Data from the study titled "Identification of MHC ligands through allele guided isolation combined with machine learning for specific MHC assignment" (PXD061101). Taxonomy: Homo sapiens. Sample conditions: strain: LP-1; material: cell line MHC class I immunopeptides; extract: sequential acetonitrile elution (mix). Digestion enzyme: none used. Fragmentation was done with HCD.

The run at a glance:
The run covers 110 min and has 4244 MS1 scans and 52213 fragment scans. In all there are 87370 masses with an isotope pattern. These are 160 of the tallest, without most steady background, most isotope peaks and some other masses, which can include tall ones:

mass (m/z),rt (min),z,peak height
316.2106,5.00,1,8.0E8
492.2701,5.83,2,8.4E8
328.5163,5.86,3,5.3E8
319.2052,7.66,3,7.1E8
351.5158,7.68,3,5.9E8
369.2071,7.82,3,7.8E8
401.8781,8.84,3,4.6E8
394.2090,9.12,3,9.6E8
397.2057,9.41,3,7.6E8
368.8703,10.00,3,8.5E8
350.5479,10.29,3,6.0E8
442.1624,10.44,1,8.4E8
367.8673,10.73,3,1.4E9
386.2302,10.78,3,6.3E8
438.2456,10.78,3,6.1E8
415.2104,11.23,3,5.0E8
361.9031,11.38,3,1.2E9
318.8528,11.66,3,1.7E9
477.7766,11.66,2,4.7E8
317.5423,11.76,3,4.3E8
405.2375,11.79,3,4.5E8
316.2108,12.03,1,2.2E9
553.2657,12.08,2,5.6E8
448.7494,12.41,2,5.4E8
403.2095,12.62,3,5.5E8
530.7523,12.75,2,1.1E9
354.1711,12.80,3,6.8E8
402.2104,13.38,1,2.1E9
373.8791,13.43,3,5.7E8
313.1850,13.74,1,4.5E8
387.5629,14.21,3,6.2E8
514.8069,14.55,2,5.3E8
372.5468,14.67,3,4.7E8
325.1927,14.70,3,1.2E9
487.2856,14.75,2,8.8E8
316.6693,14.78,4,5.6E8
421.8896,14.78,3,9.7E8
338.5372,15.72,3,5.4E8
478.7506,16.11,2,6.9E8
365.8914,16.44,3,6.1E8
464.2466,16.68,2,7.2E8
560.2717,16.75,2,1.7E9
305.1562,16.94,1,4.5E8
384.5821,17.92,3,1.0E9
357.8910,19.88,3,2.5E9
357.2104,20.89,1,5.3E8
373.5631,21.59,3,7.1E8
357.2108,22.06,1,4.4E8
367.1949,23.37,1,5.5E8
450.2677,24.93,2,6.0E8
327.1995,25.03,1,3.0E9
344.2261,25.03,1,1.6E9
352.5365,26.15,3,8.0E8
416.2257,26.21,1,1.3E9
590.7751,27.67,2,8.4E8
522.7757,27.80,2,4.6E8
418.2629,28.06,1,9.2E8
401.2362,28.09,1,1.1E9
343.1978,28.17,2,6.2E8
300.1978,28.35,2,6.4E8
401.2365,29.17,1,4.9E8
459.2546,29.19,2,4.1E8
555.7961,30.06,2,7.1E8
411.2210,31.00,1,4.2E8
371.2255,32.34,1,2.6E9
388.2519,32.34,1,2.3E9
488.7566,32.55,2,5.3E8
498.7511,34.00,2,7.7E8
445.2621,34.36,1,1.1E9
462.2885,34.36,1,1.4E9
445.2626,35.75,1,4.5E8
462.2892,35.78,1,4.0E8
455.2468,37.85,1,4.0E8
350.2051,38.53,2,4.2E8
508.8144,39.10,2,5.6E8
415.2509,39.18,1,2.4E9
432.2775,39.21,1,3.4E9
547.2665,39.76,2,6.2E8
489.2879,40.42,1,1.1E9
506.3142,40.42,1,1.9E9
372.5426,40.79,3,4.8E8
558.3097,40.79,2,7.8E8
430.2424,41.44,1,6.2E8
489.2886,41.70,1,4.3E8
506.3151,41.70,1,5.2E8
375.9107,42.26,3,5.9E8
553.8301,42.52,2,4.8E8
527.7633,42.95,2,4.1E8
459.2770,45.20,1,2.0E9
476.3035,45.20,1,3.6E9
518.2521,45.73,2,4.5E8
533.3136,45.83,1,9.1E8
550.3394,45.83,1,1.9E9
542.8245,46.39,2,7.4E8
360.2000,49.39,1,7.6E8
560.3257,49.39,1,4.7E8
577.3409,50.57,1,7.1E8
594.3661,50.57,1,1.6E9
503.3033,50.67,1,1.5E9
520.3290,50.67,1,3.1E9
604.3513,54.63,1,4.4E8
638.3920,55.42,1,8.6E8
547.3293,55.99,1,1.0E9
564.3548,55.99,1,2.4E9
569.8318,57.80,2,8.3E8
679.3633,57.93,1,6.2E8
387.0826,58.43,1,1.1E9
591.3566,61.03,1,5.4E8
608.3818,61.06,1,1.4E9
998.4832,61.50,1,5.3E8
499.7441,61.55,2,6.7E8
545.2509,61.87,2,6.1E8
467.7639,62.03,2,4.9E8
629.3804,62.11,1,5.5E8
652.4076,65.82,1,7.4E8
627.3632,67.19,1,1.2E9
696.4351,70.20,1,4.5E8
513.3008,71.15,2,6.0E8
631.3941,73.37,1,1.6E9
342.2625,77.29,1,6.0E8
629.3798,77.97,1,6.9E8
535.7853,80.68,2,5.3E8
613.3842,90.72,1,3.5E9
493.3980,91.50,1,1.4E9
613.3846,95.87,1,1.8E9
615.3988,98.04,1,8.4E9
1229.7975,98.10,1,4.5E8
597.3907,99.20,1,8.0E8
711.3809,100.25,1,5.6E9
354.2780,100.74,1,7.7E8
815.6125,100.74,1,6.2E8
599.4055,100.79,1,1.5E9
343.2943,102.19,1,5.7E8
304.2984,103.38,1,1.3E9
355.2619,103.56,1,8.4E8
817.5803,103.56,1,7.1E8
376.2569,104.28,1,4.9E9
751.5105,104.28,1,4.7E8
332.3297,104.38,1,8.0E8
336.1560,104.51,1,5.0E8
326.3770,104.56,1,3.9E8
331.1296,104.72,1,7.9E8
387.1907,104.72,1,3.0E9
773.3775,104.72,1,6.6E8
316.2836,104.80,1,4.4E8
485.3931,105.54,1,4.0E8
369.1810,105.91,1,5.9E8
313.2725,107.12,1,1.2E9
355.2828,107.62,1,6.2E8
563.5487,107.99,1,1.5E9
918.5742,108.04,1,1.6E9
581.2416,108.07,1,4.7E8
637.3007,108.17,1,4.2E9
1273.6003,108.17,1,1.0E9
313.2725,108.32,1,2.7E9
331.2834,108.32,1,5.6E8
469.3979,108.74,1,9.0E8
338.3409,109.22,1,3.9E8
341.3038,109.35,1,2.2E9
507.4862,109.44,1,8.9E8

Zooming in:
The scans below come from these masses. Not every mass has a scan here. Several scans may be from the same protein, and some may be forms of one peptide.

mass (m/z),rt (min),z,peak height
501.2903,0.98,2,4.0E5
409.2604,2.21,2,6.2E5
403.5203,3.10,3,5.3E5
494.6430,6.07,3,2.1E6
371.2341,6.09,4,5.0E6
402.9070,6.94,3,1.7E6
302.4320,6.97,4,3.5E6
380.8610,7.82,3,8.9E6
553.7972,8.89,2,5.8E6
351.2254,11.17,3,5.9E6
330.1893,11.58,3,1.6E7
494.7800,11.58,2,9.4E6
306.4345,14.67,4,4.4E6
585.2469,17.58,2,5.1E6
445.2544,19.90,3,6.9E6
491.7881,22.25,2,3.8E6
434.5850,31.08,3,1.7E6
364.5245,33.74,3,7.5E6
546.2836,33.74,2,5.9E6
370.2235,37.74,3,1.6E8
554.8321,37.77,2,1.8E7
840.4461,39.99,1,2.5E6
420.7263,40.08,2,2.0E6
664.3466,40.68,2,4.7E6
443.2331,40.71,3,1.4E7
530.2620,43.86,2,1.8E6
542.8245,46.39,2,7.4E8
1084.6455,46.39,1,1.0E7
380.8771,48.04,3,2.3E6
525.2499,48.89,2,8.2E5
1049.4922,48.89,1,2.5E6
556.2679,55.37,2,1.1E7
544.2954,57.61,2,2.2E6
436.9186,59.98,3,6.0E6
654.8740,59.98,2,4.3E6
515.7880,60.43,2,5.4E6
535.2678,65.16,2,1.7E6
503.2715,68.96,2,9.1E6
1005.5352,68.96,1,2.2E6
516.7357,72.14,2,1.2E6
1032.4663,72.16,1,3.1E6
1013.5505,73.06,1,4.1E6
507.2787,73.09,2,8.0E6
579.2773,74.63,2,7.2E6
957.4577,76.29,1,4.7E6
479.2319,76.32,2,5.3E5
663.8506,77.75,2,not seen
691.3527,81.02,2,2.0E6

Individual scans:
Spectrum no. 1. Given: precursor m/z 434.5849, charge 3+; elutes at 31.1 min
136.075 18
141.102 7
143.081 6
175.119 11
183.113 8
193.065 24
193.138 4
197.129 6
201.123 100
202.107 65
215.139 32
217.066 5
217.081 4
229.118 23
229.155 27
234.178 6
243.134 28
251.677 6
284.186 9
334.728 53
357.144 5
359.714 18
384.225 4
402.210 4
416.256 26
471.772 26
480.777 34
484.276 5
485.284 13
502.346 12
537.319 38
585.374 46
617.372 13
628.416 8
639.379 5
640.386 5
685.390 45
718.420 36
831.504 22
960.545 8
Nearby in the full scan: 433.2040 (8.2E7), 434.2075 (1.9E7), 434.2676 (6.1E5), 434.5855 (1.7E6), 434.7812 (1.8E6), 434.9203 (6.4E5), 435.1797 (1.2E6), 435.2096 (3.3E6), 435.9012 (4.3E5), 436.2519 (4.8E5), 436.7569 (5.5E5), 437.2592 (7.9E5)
Call: DLIEITDAKKR
Confidence in the match: very high, 99%
Competing matches: none close
Source protein: N-lysine methyltransferase KMT5A (KMT5A, Q9NQR1)
Fragment annotation:
175.12  y1+
197.13  int(IT-H2O)
201.12  a2+
215.14  int(IT)
217.08  int(TD)
229.12  b2+
243.13  int(IE)
251.68  y4++
359.71  y6++
416.26  y7++
471.77  y8-H2O++
480.78  y8++
502.35  y4+
537.32  y9++
617.37  y5+
718.42  y6+
831.50  y7+
960.55  y8+

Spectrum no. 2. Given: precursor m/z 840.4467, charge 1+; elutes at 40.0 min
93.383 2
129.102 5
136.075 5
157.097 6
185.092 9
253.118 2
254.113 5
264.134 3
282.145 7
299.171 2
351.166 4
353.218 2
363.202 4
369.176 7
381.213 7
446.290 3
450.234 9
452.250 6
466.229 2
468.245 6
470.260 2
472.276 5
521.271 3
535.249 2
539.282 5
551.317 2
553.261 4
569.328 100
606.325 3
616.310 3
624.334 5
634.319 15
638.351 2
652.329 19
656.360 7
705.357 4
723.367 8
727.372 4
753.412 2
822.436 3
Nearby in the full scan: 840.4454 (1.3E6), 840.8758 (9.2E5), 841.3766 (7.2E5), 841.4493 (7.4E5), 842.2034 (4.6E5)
Call: SPSPPSVAV
Confidence in the match: very high, 99%
Competing matches: none close
Source protein: E3 ubiquitin-protein ligase COP1 (COP1, Q8NHY2)
Fragment annotation:
157.10  a2+
185.09  b2+
264.13  int(PSP-H2O)
282.15  int(PSP)
351.17  b4-H2O+
369.18  b4+
381.21  int(PPSV)
452.25  int(PPSVA)
466.23  b5+
472.28  y5+
535.25  b6-H2O+
551.32  y6-H2O+
553.26  b6+
569.33  y6+
624.33  a7+
634.32  b7-H2O+
638.35  y7-H2O+
652.33  b7+
656.36  y7+
705.36  b8-H2O+
723.37  b8+
753.41  y8+
822.44  p-H2O+

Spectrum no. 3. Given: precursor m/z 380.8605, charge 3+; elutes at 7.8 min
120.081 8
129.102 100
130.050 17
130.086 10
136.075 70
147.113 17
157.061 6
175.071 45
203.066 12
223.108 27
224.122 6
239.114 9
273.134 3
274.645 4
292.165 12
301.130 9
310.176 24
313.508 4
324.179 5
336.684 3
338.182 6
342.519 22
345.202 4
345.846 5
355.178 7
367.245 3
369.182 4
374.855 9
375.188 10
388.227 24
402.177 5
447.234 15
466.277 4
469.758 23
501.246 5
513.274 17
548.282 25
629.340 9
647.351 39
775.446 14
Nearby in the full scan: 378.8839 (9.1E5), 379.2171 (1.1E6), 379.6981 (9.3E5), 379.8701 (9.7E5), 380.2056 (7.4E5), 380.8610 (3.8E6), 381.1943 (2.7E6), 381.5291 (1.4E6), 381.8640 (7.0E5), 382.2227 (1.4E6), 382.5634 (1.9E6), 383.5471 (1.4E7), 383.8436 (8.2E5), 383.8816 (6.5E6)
Call: DSYKVTHYK
Confidence in the match: very high, 99%
Competing matches: none close
Source protein: Nicotinamide phosphoribosyltransferase (NAMPT, P43490)
Fragment annotation:
129.10  y1-H2O+
130.09  y1-NH3+
136.08  Imm-Y
147.11  y1+
175.07  a2+
203.07  b2+
224.12  y3++
239.11  int(TH)
273.13  int(HY-CO)
274.65  y4++
292.17  y2-H2O+
301.13  int(HY)
310.18  y2+
313.51  y7+++
324.18  y5++
338.18  int(VTH)
342.52  y8+++
374.86  p-H2O+++
375.19  p-NH3+++
388.23  y6++
402.18  int(THY)
447.23  y3+
466.28  int(KVTH)
469.76  y7++
501.25  int(VTHY)
513.27  y8++
548.28  y4+
629.34  y5-H2O+
647.35  y5+
775.45  y6+

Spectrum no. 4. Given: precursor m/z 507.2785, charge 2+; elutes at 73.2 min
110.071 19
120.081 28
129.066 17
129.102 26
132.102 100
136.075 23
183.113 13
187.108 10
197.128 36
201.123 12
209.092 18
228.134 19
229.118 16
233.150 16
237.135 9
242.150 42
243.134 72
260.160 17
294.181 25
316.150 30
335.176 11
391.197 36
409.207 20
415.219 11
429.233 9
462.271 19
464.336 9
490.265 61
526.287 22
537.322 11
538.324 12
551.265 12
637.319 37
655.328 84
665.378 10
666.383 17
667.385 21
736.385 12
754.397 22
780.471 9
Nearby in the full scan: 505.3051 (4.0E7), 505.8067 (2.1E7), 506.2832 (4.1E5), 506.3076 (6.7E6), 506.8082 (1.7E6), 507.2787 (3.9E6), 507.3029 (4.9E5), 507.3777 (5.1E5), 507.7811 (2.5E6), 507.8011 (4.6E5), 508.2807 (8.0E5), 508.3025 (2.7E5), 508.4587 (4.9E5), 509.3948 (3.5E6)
Call: EPISVEVQL
Confidence in the match: very high, 99%
Competing matches: none close
Source protein: Selenocysteine insertion sequence-binding protein 2-like (SECISBP2L, Q93073)
Fragment annotation:
132.10  y1+
183.11  int(IS-H2O)
187.11  int(SV)
201.12  int(IS)
209.09  b2-H2O+
228.13  int(VQ)
229.12  int(VE)
242.15  y2-H2O+
243.13  y2-NH3+
260.16  y2+
316.15  int(SVE)
409.21  b4-H2O+
415.22  int(SVEV)
429.23  int(ISVE)
526.29  b5+
637.32  b6-H2O+
655.33  b6+
736.39  b7-H2O+
754.40  b7+

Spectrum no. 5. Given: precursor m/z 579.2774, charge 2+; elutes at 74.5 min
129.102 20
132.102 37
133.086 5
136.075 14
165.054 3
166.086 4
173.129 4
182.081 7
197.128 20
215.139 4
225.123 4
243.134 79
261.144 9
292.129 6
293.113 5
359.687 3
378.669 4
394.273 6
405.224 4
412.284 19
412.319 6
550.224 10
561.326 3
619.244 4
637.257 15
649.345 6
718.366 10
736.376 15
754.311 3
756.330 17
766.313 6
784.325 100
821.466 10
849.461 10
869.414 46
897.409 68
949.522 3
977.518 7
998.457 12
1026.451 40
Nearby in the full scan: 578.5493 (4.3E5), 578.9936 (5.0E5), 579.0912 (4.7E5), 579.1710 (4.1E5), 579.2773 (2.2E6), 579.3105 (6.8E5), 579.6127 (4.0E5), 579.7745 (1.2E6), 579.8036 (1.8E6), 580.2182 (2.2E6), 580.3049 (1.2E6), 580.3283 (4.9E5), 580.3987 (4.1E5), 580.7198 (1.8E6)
Call: DRYDSFIEL
Confidence in the match: very high, 99%
Competing matches: none close
Source protein: Phenylalanine--tRNA ligase beta subunit (FARSB, Q9NSD9)
Fragment annotation:
132.10  y1+
136.08  Imm-Y
243.13  y2-H2O+
261.14  y2+
550.22  b4+
619.24  b5-H2O+
637.26  b5+
756.33  a6+
766.31  b6-H2O+
784.33  b6+
869.41  a7+
897.41  b7+
998.46  a8+
1026.45  b8+

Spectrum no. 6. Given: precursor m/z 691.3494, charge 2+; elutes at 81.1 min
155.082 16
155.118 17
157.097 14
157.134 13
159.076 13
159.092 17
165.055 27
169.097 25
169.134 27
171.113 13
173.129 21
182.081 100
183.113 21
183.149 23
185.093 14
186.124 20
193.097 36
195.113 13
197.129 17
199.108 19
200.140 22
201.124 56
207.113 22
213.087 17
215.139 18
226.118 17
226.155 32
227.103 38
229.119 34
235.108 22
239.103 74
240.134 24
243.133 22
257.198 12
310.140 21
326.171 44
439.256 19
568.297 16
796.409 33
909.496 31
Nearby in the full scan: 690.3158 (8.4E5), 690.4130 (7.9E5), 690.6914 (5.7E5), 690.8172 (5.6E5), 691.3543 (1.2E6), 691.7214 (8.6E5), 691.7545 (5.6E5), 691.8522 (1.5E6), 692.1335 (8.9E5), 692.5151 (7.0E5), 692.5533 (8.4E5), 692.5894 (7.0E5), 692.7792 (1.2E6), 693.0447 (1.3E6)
Call: EVIEPEVLYAGY
Confidence in the match: high, 95%
Competing matches: none close
Source protein: Glucocorticoid receptor (NR3C1, P04150)
Fragment annotation:
182.08  y1+
201.12  a2+
229.12  b2+
239.10  y2+
310.14  y3+
326.17  int(PEV)
439.26  int(VIEP)
568.30  b5+
796.41  b7+
909.50  b8+

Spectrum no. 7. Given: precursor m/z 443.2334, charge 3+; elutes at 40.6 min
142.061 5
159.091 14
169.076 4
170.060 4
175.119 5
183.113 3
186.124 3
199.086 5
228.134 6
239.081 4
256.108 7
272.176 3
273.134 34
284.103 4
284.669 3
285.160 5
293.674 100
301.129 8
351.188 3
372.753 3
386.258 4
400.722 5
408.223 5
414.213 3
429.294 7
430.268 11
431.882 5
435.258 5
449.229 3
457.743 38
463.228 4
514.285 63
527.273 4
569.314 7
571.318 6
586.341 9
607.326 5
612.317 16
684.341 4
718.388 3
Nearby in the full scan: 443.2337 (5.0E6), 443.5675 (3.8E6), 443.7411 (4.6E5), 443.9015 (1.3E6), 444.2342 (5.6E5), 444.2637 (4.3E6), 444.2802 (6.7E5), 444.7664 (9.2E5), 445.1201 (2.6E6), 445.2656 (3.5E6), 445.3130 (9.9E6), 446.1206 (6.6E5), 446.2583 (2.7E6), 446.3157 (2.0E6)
Call: NWINVDPSRAR
Confidence in the match: very high, 99%
Competing matches: none close
Source protein: Transmembrane prolyl 4-hydroxylase (P4HTM, Q9NXG6)
Fragment annotation:
159.09  Imm-W
175.12  y1+
228.13  int(IN)
273.13  a2+
284.10  b2-NH3+
284.67  y5-H2O++
285.16  y5-NH3++
293.67  y5++
301.13  b2+
351.19  y6++
400.72  y7++
414.21  b3+
449.23  y8-NH3++
457.74  y8++
514.29  y9++
569.31  y5-NH3+
586.34  y5+
607.33  y10++
684.34  y6-NH3+

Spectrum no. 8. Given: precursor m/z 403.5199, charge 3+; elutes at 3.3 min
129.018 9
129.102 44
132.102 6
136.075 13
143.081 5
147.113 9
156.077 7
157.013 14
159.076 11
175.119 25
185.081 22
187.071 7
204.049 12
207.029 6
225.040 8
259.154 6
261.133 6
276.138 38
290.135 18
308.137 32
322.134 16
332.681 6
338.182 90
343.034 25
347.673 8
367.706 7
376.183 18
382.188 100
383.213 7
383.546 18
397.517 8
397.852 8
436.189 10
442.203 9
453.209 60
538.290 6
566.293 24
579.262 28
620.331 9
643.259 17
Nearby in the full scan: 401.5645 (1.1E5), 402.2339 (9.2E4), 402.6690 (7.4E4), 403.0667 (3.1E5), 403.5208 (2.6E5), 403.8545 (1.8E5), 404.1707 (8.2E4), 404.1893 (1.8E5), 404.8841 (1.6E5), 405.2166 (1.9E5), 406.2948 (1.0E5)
Call: SM(+15.99)RDHIDYR
Confidence in the match: very high, 99%
Competing matches: none close
Source protein: Target of EGR1 protein 1 (TOE1, Q96GM8)
Fragment annotation:
136.08  Imm-Y
175.12  y1+
322.13  b5++
338.18  y2+
382.19  p-CH4SO+++
397.52  p-H2O+++
397.85  p-H2O+++ isotope
436.19  b7++
442.20  b4-CH4SO+
453.21  y3+
566.29  y4+
579.26  b5-CH4SO+
643.26  b5+

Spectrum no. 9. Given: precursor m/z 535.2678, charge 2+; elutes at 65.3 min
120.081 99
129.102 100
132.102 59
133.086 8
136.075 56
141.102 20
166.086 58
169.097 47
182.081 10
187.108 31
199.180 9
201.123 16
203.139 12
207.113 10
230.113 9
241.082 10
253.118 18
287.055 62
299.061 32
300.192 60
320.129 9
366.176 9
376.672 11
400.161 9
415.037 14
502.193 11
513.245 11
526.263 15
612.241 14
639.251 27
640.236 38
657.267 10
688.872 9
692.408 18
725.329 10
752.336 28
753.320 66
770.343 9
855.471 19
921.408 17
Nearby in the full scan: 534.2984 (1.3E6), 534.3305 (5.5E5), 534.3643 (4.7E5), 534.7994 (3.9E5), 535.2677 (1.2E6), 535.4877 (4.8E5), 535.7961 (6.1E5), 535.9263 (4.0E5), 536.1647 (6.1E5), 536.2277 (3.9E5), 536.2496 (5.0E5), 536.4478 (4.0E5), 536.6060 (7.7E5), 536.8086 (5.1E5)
Call: QEFDHLPAL
Confidence in the match: very high, 99%
Competing matches: none close
Source protein: Crk-like protein (CRKL, P46109)
Fragment annotation:
120.08  Imm-F
132.10  y1+
141.10  int(PA-CO)
169.10  int(PA)
203.14  y2+
230.11  a2+
241.08  b2-NH3+
300.19  y3+
320.13  b5-H2O++
366.18  int(DHL)
376.67  b6-H2O++
400.16  int(FDH)
502.19  b4-H2O+
513.25  int(FDHL)
526.26  p-H2O++
639.25  b5-H2O+
640.24  b5-NH3+
657.27  b5+
752.34  b6-H2O+
753.32  b6-NH3+
770.34  b6+
921.41  b8-NH3+

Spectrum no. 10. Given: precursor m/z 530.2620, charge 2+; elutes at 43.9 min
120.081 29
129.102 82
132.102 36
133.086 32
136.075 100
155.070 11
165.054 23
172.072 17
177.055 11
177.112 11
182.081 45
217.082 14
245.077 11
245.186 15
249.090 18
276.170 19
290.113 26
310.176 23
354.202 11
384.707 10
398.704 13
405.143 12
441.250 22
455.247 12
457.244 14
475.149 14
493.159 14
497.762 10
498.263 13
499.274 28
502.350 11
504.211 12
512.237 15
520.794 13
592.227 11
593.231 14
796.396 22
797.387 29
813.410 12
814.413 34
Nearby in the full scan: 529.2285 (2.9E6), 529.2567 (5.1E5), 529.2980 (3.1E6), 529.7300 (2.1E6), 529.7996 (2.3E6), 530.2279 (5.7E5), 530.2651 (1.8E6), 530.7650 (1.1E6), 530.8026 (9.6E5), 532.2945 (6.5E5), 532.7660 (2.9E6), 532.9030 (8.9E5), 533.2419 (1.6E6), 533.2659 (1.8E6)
Call: M(+15.99)EQVVFKY
Confidence in the match: very high, 99%
Competing matches: none close
Source protein: Actin-related protein 3B (ACTR3B, Q9P1U1)
Fragment annotation:
120.08  Imm-F
136.08  Imm-Y
182.08  y1+
249.09  a2+
310.18  y2+
405.14  b3+
457.24  y3+
498.26  p-CH4SO++
504.21  b4+

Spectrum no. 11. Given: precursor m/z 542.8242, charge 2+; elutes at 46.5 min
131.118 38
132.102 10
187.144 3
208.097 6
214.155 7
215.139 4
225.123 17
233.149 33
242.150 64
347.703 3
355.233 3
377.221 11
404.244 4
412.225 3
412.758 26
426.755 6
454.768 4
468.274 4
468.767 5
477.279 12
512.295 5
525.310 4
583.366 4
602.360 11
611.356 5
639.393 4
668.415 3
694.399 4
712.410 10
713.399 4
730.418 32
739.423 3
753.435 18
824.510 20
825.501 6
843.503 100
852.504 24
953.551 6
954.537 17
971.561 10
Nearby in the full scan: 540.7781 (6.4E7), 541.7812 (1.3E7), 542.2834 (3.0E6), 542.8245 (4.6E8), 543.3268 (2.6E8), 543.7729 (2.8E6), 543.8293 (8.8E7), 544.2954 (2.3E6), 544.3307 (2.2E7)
Call: LQIQRNVTL
Confidence in the match: high, 90%
Competing matches: none close
Source protein: Insulin-induced gene 1 protein (INSIG1, O15503) (or a close relative)
Fragment annotation:
132.10  y1+
214.16  a2+
215.14  y2-H2O+
225.12  b2-NH3+
233.15  y2+
242.15  b2+
355.23  b3+
377.22  b6++
426.76  b7++
468.27  b8-H2O++
468.77  b8-NH3++
477.28  b8++
512.30  int(IQRN)
602.36  y5+
639.39  b5+
712.41  y6-H2O+
713.40  y6-NH3+
730.42  y6+
753.44  b6+
824.51  a7+
843.50  y7+
852.50  b7+
953.55  b8+
954.54  y8-NH3+
971.56  y8+

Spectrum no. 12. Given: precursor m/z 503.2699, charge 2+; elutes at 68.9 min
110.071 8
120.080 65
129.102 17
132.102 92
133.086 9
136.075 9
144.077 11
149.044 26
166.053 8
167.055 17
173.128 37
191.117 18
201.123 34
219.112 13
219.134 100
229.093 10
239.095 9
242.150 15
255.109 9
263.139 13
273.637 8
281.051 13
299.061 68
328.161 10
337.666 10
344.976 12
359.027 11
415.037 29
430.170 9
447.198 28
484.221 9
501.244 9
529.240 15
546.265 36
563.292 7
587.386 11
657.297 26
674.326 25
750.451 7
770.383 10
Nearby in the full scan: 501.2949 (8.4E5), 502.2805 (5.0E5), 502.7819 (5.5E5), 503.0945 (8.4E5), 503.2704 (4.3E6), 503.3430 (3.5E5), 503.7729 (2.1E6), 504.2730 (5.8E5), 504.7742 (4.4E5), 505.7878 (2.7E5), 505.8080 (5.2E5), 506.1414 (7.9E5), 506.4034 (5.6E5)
Call: FANNVQLSL
Confidence in the match: very high, 99%
Competing matches: none close
Source protein: Insulin-induced gene 1 protein (INSIG1, O15503)
Fragment annotation:
120.08  Imm-F
132.10  y1+
191.12  a2+
201.12  y2-H2O+
219.11  b2+
219.13  y2+
229.09  int(NN)
242.15  int(QL)
328.16  int(NNV)
430.17  b4-NH3+
447.20  b4+
529.24  b5-NH3+
546.27  b5+
657.30  b6-NH3+
674.33  b6+
770.38  b7-NH3+

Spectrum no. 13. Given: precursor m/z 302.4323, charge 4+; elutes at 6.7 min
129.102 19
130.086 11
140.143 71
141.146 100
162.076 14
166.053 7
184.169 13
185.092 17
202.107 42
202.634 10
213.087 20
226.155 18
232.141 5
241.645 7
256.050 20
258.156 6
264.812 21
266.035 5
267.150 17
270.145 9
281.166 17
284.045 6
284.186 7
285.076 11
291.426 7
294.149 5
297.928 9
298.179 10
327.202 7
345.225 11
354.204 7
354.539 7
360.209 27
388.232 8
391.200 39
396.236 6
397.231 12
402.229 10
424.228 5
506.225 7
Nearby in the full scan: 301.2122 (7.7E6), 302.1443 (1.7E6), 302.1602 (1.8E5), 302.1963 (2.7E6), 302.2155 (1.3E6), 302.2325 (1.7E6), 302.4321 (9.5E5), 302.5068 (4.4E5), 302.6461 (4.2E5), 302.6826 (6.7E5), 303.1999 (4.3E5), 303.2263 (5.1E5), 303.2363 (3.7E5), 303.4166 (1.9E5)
Call: RTFRIETRK
Confidence in the match: high, 90%
Competing matches: none close
Source protein: Eukaryotic translation initiation factor 3 subunit G (EIF3G, O75821)
Fragment annotation:
129.10  y1-H2O+
130.09  y1-NH3+
202.63  y3++
258.16  b2+
281.17  b4++
297.93  p-H2O++++
298.18  p-NH3++++
354.20  b8+++
354.54  b8+++ isotope
402.23  b6++

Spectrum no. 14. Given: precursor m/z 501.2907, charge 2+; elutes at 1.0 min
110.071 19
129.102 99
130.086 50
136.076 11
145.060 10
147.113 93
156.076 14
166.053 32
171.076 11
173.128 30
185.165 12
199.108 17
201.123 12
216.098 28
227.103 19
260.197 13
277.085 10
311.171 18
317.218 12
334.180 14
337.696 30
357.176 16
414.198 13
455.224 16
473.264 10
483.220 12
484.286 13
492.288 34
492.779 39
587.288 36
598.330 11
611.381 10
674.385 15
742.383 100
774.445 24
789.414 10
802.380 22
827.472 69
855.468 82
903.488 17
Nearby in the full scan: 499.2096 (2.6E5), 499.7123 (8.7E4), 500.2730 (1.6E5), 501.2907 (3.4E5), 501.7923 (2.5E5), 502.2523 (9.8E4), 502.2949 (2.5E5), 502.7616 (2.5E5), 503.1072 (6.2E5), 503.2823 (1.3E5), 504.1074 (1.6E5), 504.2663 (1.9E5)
Call: RVVEGGSGLK
Confidence in the match: very high, 99%
Competing matches: none close
Source protein: Transmembrane protein 64 (TMEM64, Q6YI46)
Fragment annotation:
129.10  y1-H2O+
130.09  y1-NH3+
145.06  int(GS)
147.11  y1+
260.20  y2+
317.22  y3+
334.18  b7-H2O++
484.29  b4+
492.29  p-H2O++
492.78  p-NH3++
598.33  b6+
742.38  b8+
827.47  a9+
855.47  b9+

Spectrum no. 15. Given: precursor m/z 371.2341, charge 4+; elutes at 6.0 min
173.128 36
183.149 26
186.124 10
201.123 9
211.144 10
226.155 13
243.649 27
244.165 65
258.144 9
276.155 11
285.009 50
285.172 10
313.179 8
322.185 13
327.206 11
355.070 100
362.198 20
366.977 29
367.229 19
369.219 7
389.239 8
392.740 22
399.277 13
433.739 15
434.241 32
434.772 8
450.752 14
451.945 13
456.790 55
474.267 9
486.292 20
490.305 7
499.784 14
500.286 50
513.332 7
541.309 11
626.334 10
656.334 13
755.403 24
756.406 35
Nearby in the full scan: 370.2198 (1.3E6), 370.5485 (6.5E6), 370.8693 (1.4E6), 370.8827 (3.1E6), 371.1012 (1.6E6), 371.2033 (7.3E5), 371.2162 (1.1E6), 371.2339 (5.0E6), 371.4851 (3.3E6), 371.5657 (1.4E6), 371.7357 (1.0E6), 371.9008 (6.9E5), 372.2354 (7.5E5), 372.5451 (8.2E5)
Call: KLRGKDIGKPIEK
Confidence in the match: high, 90%
Competing matches: none close
Source protein: Endothelial differentiation-related factor 1 (EDF1, O60869)
Fragment annotation:
243.65  y4++
258.14  y2-H2O+
276.16  y2+
327.21  y6-H2O++
366.98  p-NH3++++
367.23  p-NH3++++ isotope
389.24  y3+
434.77  b8++
451.95  y12+++
486.29  y4+
490.31  b9-NH3++

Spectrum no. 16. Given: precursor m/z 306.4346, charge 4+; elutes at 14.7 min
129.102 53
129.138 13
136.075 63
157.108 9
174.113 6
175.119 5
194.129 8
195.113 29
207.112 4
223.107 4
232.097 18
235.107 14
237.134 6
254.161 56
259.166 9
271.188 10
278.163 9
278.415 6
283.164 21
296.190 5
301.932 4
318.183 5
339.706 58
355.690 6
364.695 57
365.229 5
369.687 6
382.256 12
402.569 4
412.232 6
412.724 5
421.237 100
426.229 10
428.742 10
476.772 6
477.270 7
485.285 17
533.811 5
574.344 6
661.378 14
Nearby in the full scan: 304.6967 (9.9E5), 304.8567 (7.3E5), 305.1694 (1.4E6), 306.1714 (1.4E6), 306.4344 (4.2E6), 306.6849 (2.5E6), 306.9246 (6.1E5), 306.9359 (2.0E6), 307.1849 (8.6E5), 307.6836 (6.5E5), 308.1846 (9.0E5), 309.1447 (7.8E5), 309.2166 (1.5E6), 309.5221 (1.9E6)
Call: RPKYSFRRL
Confidence in the match: very high, 99%
Competing matches: none close
Source protein: P2X purinoceptor 7 (P2RX7, Q99572)
Fragment annotation:
136.08  Imm-Y
207.11  int(SF-CO)
235.11  int(SF)
237.13  b2-NH3+
254.16  b2+
296.19  y4++
301.93  p-H2O++++
339.71  y5++
365.23  b3-NH3+
382.26  b3+
412.23  y6-H2O++
412.72  y6-NH3++
421.24  y6++
476.77  y7-NH3++
477.27  y7-NH3++ isotope
485.29  y7++
533.81  y8++
574.34  y4-NH3+
661.38  y5-NH3+

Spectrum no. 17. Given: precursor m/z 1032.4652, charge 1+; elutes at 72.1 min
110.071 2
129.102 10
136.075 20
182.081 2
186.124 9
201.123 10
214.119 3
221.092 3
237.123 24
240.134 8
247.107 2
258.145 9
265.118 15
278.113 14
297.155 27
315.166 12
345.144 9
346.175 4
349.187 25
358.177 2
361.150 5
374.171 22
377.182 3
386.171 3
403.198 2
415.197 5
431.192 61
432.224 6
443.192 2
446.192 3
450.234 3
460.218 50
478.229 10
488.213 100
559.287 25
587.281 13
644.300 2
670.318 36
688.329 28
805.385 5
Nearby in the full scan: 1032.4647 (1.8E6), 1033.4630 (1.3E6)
Call: (-17.03)-QVYGGVTYY
Confidence in the match: very high, 99%
Competing matches: none close
Source protein: Protein CASC3 (CASC3, O15234)
Fragment annotation:
136.08  Imm-Y
182.08  y1+
201.12  int(VT)
214.12  int(GGV)
221.09  int(YG)
237.12  int(TY-CO)
240.13  int(GVT-H2O)
247.11  int(TY-H2O)
258.15  int(GVT)
265.12  int(TY)
278.11  int(YGG)
315.17  int(GGVT)
345.14  y2+
346.18  a3+
374.17  b3+
377.18  int(VYGG)
403.20  a4+
431.19  b4+
446.19  y3+
460.22  a5+
488.21  b5+
559.29  a6+
587.28  b6+
670.32  b7-H2O+
688.33  b7+

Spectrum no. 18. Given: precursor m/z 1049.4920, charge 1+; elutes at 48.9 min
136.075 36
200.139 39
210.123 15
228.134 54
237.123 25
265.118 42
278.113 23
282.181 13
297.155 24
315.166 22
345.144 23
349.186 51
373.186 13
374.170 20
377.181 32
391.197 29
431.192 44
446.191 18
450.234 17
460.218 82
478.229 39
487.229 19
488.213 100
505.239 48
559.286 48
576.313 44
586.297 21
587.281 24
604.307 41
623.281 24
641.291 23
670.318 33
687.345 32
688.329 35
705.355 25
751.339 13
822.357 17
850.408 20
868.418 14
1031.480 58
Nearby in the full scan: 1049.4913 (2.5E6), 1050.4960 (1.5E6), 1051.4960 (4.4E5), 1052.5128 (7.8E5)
Relative to scan 17, the neutral mass is about 17.03 Da heavier. Recurring here: scan 17's y2+ and y3+. Moved by the same mass: scan 17's b3+ to 391.20, b5+ to 505.24, b6+ to 604.31, b7+ to 705.36.
Call: QVYGGVTYY
Confidence in the match: very high, 99%
Competing matches: none close
Source protein: Protein CASC3 (CASC3, O15234)
Fragment annotation:
136.08  Imm-Y
200.14  a2+
228.13  b2+
237.12  int(TY-CO)
265.12  int(TY)
278.11  int(YGG)
315.17  int(GGVT)
345.14  y2+
377.18  int(VYGG)
391.20  b3+
431.19  b4-NH3+
446.19  y3+
487.23  b5-H2O+
488.21  b5-NH3+
505.24  b5+
576.31  a6+
586.30  b6-H2O+
587.28  b6-NH3+
604.31  b6+
641.29  y6-H2O+
687.35  b7-H2O+
688.33  b7-NH3+
705.36  b7+
850.41  b8-H2O+
868.42  b8+
1031.48  p-H2O+

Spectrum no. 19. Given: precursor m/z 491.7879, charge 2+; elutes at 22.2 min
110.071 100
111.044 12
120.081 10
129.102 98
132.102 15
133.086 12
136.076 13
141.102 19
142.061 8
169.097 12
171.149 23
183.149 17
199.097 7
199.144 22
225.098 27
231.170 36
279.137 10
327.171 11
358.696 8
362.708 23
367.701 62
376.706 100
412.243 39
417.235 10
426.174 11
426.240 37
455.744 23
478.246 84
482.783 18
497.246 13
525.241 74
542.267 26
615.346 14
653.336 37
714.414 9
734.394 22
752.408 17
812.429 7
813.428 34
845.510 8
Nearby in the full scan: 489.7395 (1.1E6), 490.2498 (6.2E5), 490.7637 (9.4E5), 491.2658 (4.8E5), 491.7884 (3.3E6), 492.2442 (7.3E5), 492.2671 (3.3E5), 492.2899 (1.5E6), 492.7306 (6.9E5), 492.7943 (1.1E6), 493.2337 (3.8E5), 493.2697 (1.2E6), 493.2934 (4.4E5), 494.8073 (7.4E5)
Call: HSSNVKVVL
Confidence in the match: very high, 99%
Competing matches: none close
Source protein: Ubiquitin carboxyl-terminal hydrolase 36 (USP36, Q9P275)
Fragment annotation:
110.07  Imm-H
132.10  y1+
171.15  int(VV-CO)
199.14  int(VV)
225.10  b2+
231.17  y2+
327.17  b6++
367.70  b7-H2O++
376.71  b7++
417.24  b8-H2O++
426.17  b4+
426.24  b8++
482.78  p-H2O++
497.25  a5+
525.24  b5+
653.34  b6+
734.39  b7-H2O+
752.41  b7+
845.51  y8+

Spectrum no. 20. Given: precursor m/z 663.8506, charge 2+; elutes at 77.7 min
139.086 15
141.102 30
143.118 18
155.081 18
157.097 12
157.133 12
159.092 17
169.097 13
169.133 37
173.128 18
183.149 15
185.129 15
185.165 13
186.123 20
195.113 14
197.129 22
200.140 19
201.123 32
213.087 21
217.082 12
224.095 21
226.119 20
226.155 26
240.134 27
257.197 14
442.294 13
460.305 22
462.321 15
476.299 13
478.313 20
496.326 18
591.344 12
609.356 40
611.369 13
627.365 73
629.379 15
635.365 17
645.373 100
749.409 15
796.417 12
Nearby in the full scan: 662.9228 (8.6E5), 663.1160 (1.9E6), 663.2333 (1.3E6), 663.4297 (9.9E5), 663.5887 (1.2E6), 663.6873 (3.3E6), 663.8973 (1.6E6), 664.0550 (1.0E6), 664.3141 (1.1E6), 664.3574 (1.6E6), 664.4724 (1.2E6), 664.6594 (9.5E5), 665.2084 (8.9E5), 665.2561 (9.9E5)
Call: no reliable match

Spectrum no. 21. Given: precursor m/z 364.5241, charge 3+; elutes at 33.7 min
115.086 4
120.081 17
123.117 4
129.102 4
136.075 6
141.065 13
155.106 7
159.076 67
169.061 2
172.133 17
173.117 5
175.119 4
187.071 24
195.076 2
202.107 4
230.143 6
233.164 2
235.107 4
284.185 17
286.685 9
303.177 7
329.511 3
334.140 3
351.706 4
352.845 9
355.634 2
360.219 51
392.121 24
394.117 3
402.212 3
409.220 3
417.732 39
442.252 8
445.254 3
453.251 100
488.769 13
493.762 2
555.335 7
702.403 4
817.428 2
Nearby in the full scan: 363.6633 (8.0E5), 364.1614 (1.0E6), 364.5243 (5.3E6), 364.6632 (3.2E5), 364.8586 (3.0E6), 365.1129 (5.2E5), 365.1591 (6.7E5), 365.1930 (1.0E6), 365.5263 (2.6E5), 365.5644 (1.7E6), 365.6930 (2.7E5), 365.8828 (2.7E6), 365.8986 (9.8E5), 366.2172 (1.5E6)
Call: DAADFIRAGR
Confidence in the match: very high, 99%
Competing matches: none close
Source protein: Glycine amidinotransferase, mitochondrial (GATM, P50440)
Fragment annotation:
120.08  Imm-F
159.08  a2+
169.06  b2-H2O+
175.12  y1+
187.07  b2+
230.14  y4++
286.69  y5++
303.18  y3+
334.14  int(ADF)
351.71  y6-NH3++
360.22  y6++
409.22  y7-NH3++
417.73  y7++
442.25  y4-NH3+
453.25  y8++
488.77  y9++
555.34  y5-NH3+
702.40  y6-NH3+
817.43  y7-NH3+

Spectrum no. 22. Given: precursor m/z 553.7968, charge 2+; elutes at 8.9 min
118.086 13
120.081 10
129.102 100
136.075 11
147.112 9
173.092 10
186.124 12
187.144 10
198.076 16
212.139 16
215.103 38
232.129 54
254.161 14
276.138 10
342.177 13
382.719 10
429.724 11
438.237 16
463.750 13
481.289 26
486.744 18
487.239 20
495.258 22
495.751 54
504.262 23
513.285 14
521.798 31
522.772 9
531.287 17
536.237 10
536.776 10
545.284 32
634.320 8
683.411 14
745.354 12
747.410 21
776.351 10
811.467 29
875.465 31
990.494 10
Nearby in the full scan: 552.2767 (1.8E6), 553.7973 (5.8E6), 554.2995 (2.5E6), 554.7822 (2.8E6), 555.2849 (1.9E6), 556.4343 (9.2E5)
Call: KM(+15.99)KETLQNV
Confidence in the match: very high, 99%
Competing matches: none close
Source protein: Spartin (SPART, Q8N0X7)
Fragment annotation:
118.09  y1+
212.14  b2-CH4SO+
215.10  y2-NH3+
232.13  y2+
276.14  b2+
342.18  y3-H2O+
429.72  b7-NH3++
438.24  b7++
486.74  b8-NH3++
495.26  b8++
521.80  p-CH4SO++
545.28  p-NH3++
634.32  b5+
683.41  b6-CH4SO+
747.41  b6+
811.47  b7-CH4SO+
875.47  b7+

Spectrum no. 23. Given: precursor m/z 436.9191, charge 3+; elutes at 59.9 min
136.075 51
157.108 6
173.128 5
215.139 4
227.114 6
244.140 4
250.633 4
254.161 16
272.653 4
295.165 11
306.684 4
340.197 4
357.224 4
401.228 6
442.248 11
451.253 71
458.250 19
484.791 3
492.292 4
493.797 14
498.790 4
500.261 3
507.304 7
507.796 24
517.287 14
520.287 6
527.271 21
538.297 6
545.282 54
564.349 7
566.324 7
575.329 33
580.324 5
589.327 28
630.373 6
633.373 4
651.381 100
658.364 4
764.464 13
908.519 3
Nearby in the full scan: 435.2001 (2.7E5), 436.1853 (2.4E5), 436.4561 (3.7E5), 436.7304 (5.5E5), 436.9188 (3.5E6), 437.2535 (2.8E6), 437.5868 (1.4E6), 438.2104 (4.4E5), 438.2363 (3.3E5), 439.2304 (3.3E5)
Call: RPFGSISRIYL
Confidence in the match: very high, 99%
Competing matches: none close
Source protein: Eukaryotic translation initiation factor 3 subunit G (EIF3G, O75821)
Fragment annotation:
136.08  Imm-Y
244.14  int(SR)
254.16  b2+
295.17  y2+
357.22  int(ISR)
401.23  b3+
442.25  b8-H2O++
451.25  b8++
458.25  b4+
498.79  b9-H2O++
507.80  b9++
517.29  a5+
520.29  int(SRIY)
527.27  b5-H2O+
545.28  b5+
564.35  y4+
580.32  b10-H2O++
589.33  b10++
630.37  a6+
633.37  y5-H2O+
651.38  y5+
658.36  b6+
764.46  y6+
908.52  y8+

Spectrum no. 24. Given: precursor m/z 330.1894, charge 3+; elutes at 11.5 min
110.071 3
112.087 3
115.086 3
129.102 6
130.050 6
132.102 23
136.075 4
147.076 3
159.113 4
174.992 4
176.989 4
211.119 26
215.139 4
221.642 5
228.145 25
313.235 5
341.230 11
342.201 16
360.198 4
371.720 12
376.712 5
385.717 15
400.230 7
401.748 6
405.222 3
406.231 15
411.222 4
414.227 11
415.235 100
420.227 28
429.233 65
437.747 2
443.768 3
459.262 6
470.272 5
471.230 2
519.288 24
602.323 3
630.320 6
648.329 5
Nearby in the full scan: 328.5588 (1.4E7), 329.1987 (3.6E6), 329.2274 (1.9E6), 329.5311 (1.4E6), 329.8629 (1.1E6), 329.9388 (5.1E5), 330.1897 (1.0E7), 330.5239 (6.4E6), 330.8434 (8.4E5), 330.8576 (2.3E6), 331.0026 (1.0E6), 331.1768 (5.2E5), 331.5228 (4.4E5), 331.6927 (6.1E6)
Call: ARLEGRSSL
Confidence in the match: very high, 99%
Competing matches: none close
Source protein: DNA repair protein XRCC2 (XRCC2, O43543)
Fragment annotation:
112.09  Imm-R-NH3
132.10  y1+
211.12  b2-NH3+
228.15  b2+
313.24  a3+
341.23  b3+
342.20  b6++
376.71  b7-H2O++
385.72  b7++
420.23  b8-H2O++
429.23  b8++
459.26  y8++
470.27  b4+
519.29  y5+
630.32  y6-H2O+
648.33  y6+

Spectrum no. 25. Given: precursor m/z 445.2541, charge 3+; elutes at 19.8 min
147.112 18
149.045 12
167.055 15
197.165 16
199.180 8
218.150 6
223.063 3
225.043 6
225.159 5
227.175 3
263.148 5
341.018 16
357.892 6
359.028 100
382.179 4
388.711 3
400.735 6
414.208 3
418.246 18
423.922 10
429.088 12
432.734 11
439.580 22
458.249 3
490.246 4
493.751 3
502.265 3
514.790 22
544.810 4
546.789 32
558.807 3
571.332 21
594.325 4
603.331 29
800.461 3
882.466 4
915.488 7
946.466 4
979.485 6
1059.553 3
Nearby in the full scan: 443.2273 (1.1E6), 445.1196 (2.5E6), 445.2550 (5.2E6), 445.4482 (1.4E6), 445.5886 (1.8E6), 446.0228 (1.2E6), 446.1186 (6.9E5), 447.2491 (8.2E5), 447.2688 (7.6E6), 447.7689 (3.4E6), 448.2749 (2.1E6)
Call: KILDTERM(+15.99)LAK
Confidence in the match: very high, 99%
Competing matches: none close
Source protein: Cleavage stimulation factor subunit 1 (CSTF1, Q05048)
Fragment annotation:
147.11  y1+
218.15  y2+
225.16  b2-NH3+
400.74  y7-CH4SO++
423.92  p-CH4SO+++
432.73  y7++
439.58  p-NH3+++
458.25  y8-CH4SO++
490.25  y8++
493.75  b8-NH3++
502.27  b8++
514.79  y9-CH4SO++
546.79  y9++
558.81  b9++
571.33  y10-CH4SO++
594.33  b10++
603.33  y10++
800.46  y7-CH4SO+
915.49  y8-CH4SO+
979.49  y8+

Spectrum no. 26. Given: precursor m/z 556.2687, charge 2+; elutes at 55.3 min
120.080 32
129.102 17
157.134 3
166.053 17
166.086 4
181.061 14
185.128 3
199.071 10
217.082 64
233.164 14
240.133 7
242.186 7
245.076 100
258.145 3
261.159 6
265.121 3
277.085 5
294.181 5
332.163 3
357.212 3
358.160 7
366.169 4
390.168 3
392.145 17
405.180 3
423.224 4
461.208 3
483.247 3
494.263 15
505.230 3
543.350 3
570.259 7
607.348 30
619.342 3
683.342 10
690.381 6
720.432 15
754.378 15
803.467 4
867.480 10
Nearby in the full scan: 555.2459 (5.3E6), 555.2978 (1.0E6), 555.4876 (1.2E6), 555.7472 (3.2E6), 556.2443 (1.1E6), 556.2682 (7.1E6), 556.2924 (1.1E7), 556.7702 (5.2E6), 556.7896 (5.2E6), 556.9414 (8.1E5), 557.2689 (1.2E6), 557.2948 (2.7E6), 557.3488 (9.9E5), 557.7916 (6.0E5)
Call: DELALM(+15.99)EKF
Confidence in the match: very high, 99%
Competing matches: none close
Source protein: Tumor necrosis factor alpha-induced protein 8 (TNFAIP8, O95379)
Fragment annotation:
120.08  Imm-F
157.13  int(LA-CO)
166.09  y1+
185.13  int(LA)
217.08  a2+
240.13  int(EK-H2O)
245.08  b2+
258.15  int(EK)
277.09  int(M(+15.99)E)
294.18  y2+
332.16  int(ALM(+15.99))
358.16  b3+
390.17  int(LM(+15.99)E)
405.18  int(M(+15.99)EK)
423.22  y3+
461.21  int(ALM(+15.99)E)
570.26  y4+
619.34  y5-CH4SO+
683.34  y5+
690.38  y6-CH4SO+
754.38  y6+
803.47  y7-CH4SO+
Another precursor seems to contribute: DEFIIKTVM(+15.99), 2+, precursor 556.29. Ions: y1+ 166.05, y2+ 265.12, y3+ 366.17, b3+ 392.15, y4+ 494.26, b4+ 505.23, y5+ 607.35, y6+ 720.43

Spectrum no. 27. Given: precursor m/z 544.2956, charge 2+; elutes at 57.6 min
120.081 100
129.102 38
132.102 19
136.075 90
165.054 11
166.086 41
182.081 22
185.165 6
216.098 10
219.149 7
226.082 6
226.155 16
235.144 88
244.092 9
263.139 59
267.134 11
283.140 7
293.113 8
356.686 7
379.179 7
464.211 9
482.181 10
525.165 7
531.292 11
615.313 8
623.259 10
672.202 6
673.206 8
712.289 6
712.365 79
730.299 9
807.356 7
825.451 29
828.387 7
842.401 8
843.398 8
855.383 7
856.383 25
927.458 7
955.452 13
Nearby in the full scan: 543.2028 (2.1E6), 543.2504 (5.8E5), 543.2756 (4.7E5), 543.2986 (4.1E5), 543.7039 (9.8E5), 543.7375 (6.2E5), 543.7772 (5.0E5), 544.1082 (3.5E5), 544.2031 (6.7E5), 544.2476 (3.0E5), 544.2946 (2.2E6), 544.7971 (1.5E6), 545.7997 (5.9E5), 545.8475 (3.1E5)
Call: YVIPKTGFY
Confidence in the match: very high, 98%
Competing matches: none close
Source protein: Matrin-3 (MATR3, P43243)
Fragment annotation:
120.08  Imm-F
136.08  Imm-Y
182.08  y1+
226.16  int(PK)
235.14  a2+
263.14  b2+
356.69  y6++
531.29  int(PKTGF)
615.31  y5+
712.37  y6+
825.45  y7+

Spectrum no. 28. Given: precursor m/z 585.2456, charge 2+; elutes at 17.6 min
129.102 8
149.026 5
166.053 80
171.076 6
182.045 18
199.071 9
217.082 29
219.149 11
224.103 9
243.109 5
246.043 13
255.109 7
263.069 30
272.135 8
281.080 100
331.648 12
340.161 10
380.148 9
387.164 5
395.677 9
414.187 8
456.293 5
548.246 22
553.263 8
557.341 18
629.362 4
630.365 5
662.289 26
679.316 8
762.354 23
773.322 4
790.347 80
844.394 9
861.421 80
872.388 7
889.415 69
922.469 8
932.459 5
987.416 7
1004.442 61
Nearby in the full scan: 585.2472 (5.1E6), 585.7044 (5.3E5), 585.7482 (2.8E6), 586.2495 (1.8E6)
Call: DRFENQVDM(+15.99)
Confidence in the match: very high, 99%
Competing matches: none close
Source protein: Short transient receptor potential channel 4-associated protein (TRPC4AP, Q8TEL6)
Fragment annotation:
166.05  y1+
217.08  y2-CH4SO+
243.11  int(NQ)
255.11  b2-NH3+
263.07  y2-H2O+
272.14  b2+
281.08  y2+
331.65  b5++
380.15  y3+
387.16  b6-NH3++
395.68  b6++
548.25  b4+
662.29  b5+
762.35  a6+
773.32  b6-NH3+
790.35  b6+
861.42  a7+
872.39  b7-NH3+
889.42  b7+
987.42  b8-NH3+
1004.44  b8+

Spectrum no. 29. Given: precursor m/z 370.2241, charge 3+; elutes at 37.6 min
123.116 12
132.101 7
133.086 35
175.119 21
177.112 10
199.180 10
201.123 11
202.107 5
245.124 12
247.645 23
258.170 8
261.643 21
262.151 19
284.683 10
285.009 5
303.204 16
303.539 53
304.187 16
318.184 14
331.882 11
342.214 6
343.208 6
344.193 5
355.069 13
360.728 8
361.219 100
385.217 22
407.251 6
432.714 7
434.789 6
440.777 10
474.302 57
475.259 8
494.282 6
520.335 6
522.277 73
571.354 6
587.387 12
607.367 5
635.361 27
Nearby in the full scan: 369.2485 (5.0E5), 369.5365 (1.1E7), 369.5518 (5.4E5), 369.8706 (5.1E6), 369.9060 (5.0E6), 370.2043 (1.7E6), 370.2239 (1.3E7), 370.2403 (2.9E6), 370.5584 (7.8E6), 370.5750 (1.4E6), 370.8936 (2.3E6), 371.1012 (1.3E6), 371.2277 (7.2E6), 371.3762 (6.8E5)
Call: DLRHLIVSR
Confidence in the match: very high, 99%
Competing matches: none close
Source protein: Nicotinamide phosphoribosyltransferase (NAMPT, P43490)
Fragment annotation:
175.12  y1+
201.12  a2+
245.12  y2-NH3+
261.64  b4++
262.15  y2+
318.18  b5++
331.88  y8+++
343.21  y3-H2O+
344.19  y3-NH3+
361.22  y3+
385.22  b3+
407.25  int(LRH)
440.78  y7++
474.30  y4+
494.28  a4+
520.34  int(LRHL)
522.28  b4+
587.39  y5+
607.37  a5+
635.36  b5+

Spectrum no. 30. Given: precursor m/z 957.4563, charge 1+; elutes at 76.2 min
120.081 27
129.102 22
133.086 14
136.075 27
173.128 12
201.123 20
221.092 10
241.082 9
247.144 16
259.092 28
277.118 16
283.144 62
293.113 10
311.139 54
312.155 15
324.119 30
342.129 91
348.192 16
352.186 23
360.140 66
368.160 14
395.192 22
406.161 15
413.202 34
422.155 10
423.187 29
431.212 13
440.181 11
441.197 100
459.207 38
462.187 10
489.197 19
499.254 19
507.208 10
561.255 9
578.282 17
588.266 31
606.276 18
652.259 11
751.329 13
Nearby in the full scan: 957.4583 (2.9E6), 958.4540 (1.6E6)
Call: EETVFYGL
Confidence in the match: very high, 99%
Competing matches: none close
Source protein: Nicotinamide phosphoribosyltransferase (NAMPT, P43490)
Fragment annotation:
120.08  Imm-F
136.08  Imm-Y
259.09  b2+
348.19  int(TVF)
352.19  y3+
360.14  b3+
368.16  int(FYG)
431.21  a4+
441.20  b4-H2O+
459.21  b4+
499.25  y4+
578.28  a5+
588.27  b5-H2O+
606.28  b5+
751.33  b6-H2O+

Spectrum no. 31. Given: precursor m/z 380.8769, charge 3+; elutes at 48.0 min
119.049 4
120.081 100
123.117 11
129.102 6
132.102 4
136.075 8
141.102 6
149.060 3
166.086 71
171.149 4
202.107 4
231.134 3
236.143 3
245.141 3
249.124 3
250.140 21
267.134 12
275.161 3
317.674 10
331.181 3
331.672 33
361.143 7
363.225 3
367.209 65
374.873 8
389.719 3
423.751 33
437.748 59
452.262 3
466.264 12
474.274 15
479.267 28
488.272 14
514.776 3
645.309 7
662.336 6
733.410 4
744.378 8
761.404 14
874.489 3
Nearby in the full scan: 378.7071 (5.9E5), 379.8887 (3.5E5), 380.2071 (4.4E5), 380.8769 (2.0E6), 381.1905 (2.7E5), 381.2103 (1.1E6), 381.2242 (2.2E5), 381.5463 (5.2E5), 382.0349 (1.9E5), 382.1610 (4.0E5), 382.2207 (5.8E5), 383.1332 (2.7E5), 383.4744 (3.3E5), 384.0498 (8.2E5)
Call: RRGEYVLTF
Confidence in the match: very high, 99%
Competing matches: none close
Source protein: SH2B adapter protein 3 (SH2B3, Q9UQQ2) (or a close relative)
Fragment annotation:
120.08  Imm-F
136.08  Imm-Y
166.09  y1+
249.12  y2-H2O+
250.14  b4++
267.13  y2+
331.67  b5++
374.87  p-H2O+++
437.75  b7++
479.27  b8-H2O++
488.27  b8++
645.31  b5-NH3+
662.34  b5+
733.41  a6+
744.38  b6-NH3+
761.40  b6+
874.49  b7+

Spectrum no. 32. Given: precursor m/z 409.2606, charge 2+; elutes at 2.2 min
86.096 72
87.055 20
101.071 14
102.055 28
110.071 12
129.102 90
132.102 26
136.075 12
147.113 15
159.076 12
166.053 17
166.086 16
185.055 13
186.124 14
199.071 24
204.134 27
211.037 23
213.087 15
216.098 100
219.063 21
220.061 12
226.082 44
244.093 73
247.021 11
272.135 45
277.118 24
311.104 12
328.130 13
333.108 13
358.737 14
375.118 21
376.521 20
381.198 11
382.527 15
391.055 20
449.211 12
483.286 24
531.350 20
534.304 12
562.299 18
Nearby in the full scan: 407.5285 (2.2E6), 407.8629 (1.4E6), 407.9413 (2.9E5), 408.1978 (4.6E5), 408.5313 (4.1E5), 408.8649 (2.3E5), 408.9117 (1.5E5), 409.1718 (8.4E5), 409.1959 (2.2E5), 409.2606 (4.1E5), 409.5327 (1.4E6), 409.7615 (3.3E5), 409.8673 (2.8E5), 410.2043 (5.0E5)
Call: TGKTLIGK
Confidence in the match: very high, 98%
Competing matches: none close
Source protein: Fidgetin-like protein 1 (FIGNL1, Q6PIW4)
Fragment annotation:
86.10  Imm-L/I
129.10  y1-H2O+
147.11  y1+
159.08  b2+
186.12  y2-H2O+
204.13  y2+
358.74  y7++
531.35  y5+

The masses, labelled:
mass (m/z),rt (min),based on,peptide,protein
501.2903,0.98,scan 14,RVVEGGSGLK,TMEM64
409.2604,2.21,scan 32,TGKTLIGK,FIGNL1
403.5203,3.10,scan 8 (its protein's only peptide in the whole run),SM(+15.99)RDHIDYR,TOE1 (rests on one peptide)
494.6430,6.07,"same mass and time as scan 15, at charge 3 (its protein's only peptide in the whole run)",KLRGKDIGKPIEK,EDF1 (rests on one peptide)
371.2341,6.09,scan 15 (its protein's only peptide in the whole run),KLRGKDIGKPIEK,EDF1 (rests on one peptide)
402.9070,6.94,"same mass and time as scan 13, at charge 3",RTFRIETRK,EIF3G
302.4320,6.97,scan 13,RTFRIETRK,EIF3G
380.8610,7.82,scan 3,DSYKVTHYK,NAMPT
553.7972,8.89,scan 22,KM(+15.99)KETLQNV,SPART
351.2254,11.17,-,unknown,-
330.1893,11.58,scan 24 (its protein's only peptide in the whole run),ARLEGRSSL,XRCC2 (rests on one peptide)
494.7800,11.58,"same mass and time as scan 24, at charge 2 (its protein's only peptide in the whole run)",ARLEGRSSL,XRCC2 (rests on one peptide)
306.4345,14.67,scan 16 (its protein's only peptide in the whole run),RPKYSFRRL,P2RX7 (rests on one peptide)
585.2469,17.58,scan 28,DRFENQVDM(+15.99),TRPC4AP
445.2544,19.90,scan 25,KILDTERM(+15.99)LAK,CSTF1
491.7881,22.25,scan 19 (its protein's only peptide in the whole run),HSSNVKVVL,USP36 (rests on one peptide)
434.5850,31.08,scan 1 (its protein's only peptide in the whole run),DLIEITDAKKR,KMT5A (rests on one peptide)
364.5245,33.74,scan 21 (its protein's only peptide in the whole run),DAADFIRAGR,GATM (rests on one peptide)
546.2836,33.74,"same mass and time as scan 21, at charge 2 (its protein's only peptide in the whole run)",DAADFIRAGR,GATM (rests on one peptide)
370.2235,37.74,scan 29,DLRHLIVSR,NAMPT
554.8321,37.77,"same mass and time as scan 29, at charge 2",DLRHLIVSR,NAMPT
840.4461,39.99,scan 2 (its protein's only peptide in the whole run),SPSPPSVAV,COP1 (rests on one peptide)
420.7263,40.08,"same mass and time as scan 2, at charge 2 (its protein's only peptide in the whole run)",SPSPPSVAV,COP1 (rests on one peptide)
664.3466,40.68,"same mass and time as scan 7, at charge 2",NWINVDPSRAR,P4HTM
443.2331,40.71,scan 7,NWINVDPSRAR,P4HTM
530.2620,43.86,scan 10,M(+15.99)EQVVFKY,ACTR3B
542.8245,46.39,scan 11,LQIQRNVTL,INSIG1 (or a close relative)
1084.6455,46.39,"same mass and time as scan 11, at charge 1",LQIQRNVTL,INSIG1 (or a close relative)
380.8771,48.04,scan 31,RRGEYVLTF,SH2B3 (or a close relative)
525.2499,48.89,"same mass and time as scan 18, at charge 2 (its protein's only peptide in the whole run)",QVYGGVTYY,CASC3 (rests on one peptide)
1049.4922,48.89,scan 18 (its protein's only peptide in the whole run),QVYGGVTYY,CASC3 (rests on one peptide)
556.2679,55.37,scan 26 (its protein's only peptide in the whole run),DELALM(+15.99)EKF,TNFAIP8 (rests on one peptide)
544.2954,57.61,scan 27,YVIPKTGFY,MATR3
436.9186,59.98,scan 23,RPFGSISRIYL,EIF3G
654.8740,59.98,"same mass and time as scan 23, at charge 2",RPFGSISRIYL,EIF3G
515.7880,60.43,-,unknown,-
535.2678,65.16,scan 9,QEFDHLPAL,CRKL
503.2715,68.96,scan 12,FANNVQLSL,INSIG1
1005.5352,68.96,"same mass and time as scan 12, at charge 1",FANNVQLSL,INSIG1
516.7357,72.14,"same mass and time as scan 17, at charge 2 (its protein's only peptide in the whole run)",(-17.03)-QVYGGVTYY,CASC3 (rests on one peptide)
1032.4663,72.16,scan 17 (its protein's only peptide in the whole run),(-17.03)-QVYGGVTYY,CASC3 (rests on one peptide)
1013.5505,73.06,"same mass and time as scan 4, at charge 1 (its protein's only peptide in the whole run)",EPISVEVQL,SECISBP2L (rests on one peptide)
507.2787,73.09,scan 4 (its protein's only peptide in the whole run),EPISVEVQL,SECISBP2L (rests on one peptide)
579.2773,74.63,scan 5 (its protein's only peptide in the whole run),DRYDSFIEL,FARSB (rests on one peptide)
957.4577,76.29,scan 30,EETVFYGL,NAMPT
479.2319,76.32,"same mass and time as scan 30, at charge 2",EETVFYGL,NAMPT
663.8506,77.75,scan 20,unknown,-
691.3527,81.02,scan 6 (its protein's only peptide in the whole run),EVIEPEVLYAGY,NR3C1 (rests on one peptide)

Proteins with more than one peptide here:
- Scans 3, 29 and 30: 3 peptides of Nicotinamide phosphoribosyltransferase (NAMPT, P43490). These scans cover residues 16-24, 55-62 and 294-302 of its 491 residues.
- Scans 11 and 12: 2 peptides of Insulin-induced gene 1 protein (INSIG1, O15503). These scans cover residues 105-113 and 183-191 of its 277 residues. 1 of the peptides could also come from a close relative.
- Scans 13 and 23: 2 peptides of Eukaryotic translation initiation factor 3 subunit G (EIF3G, O75821). These scans cover residues 83-91 and 260-270 of its 320 residues.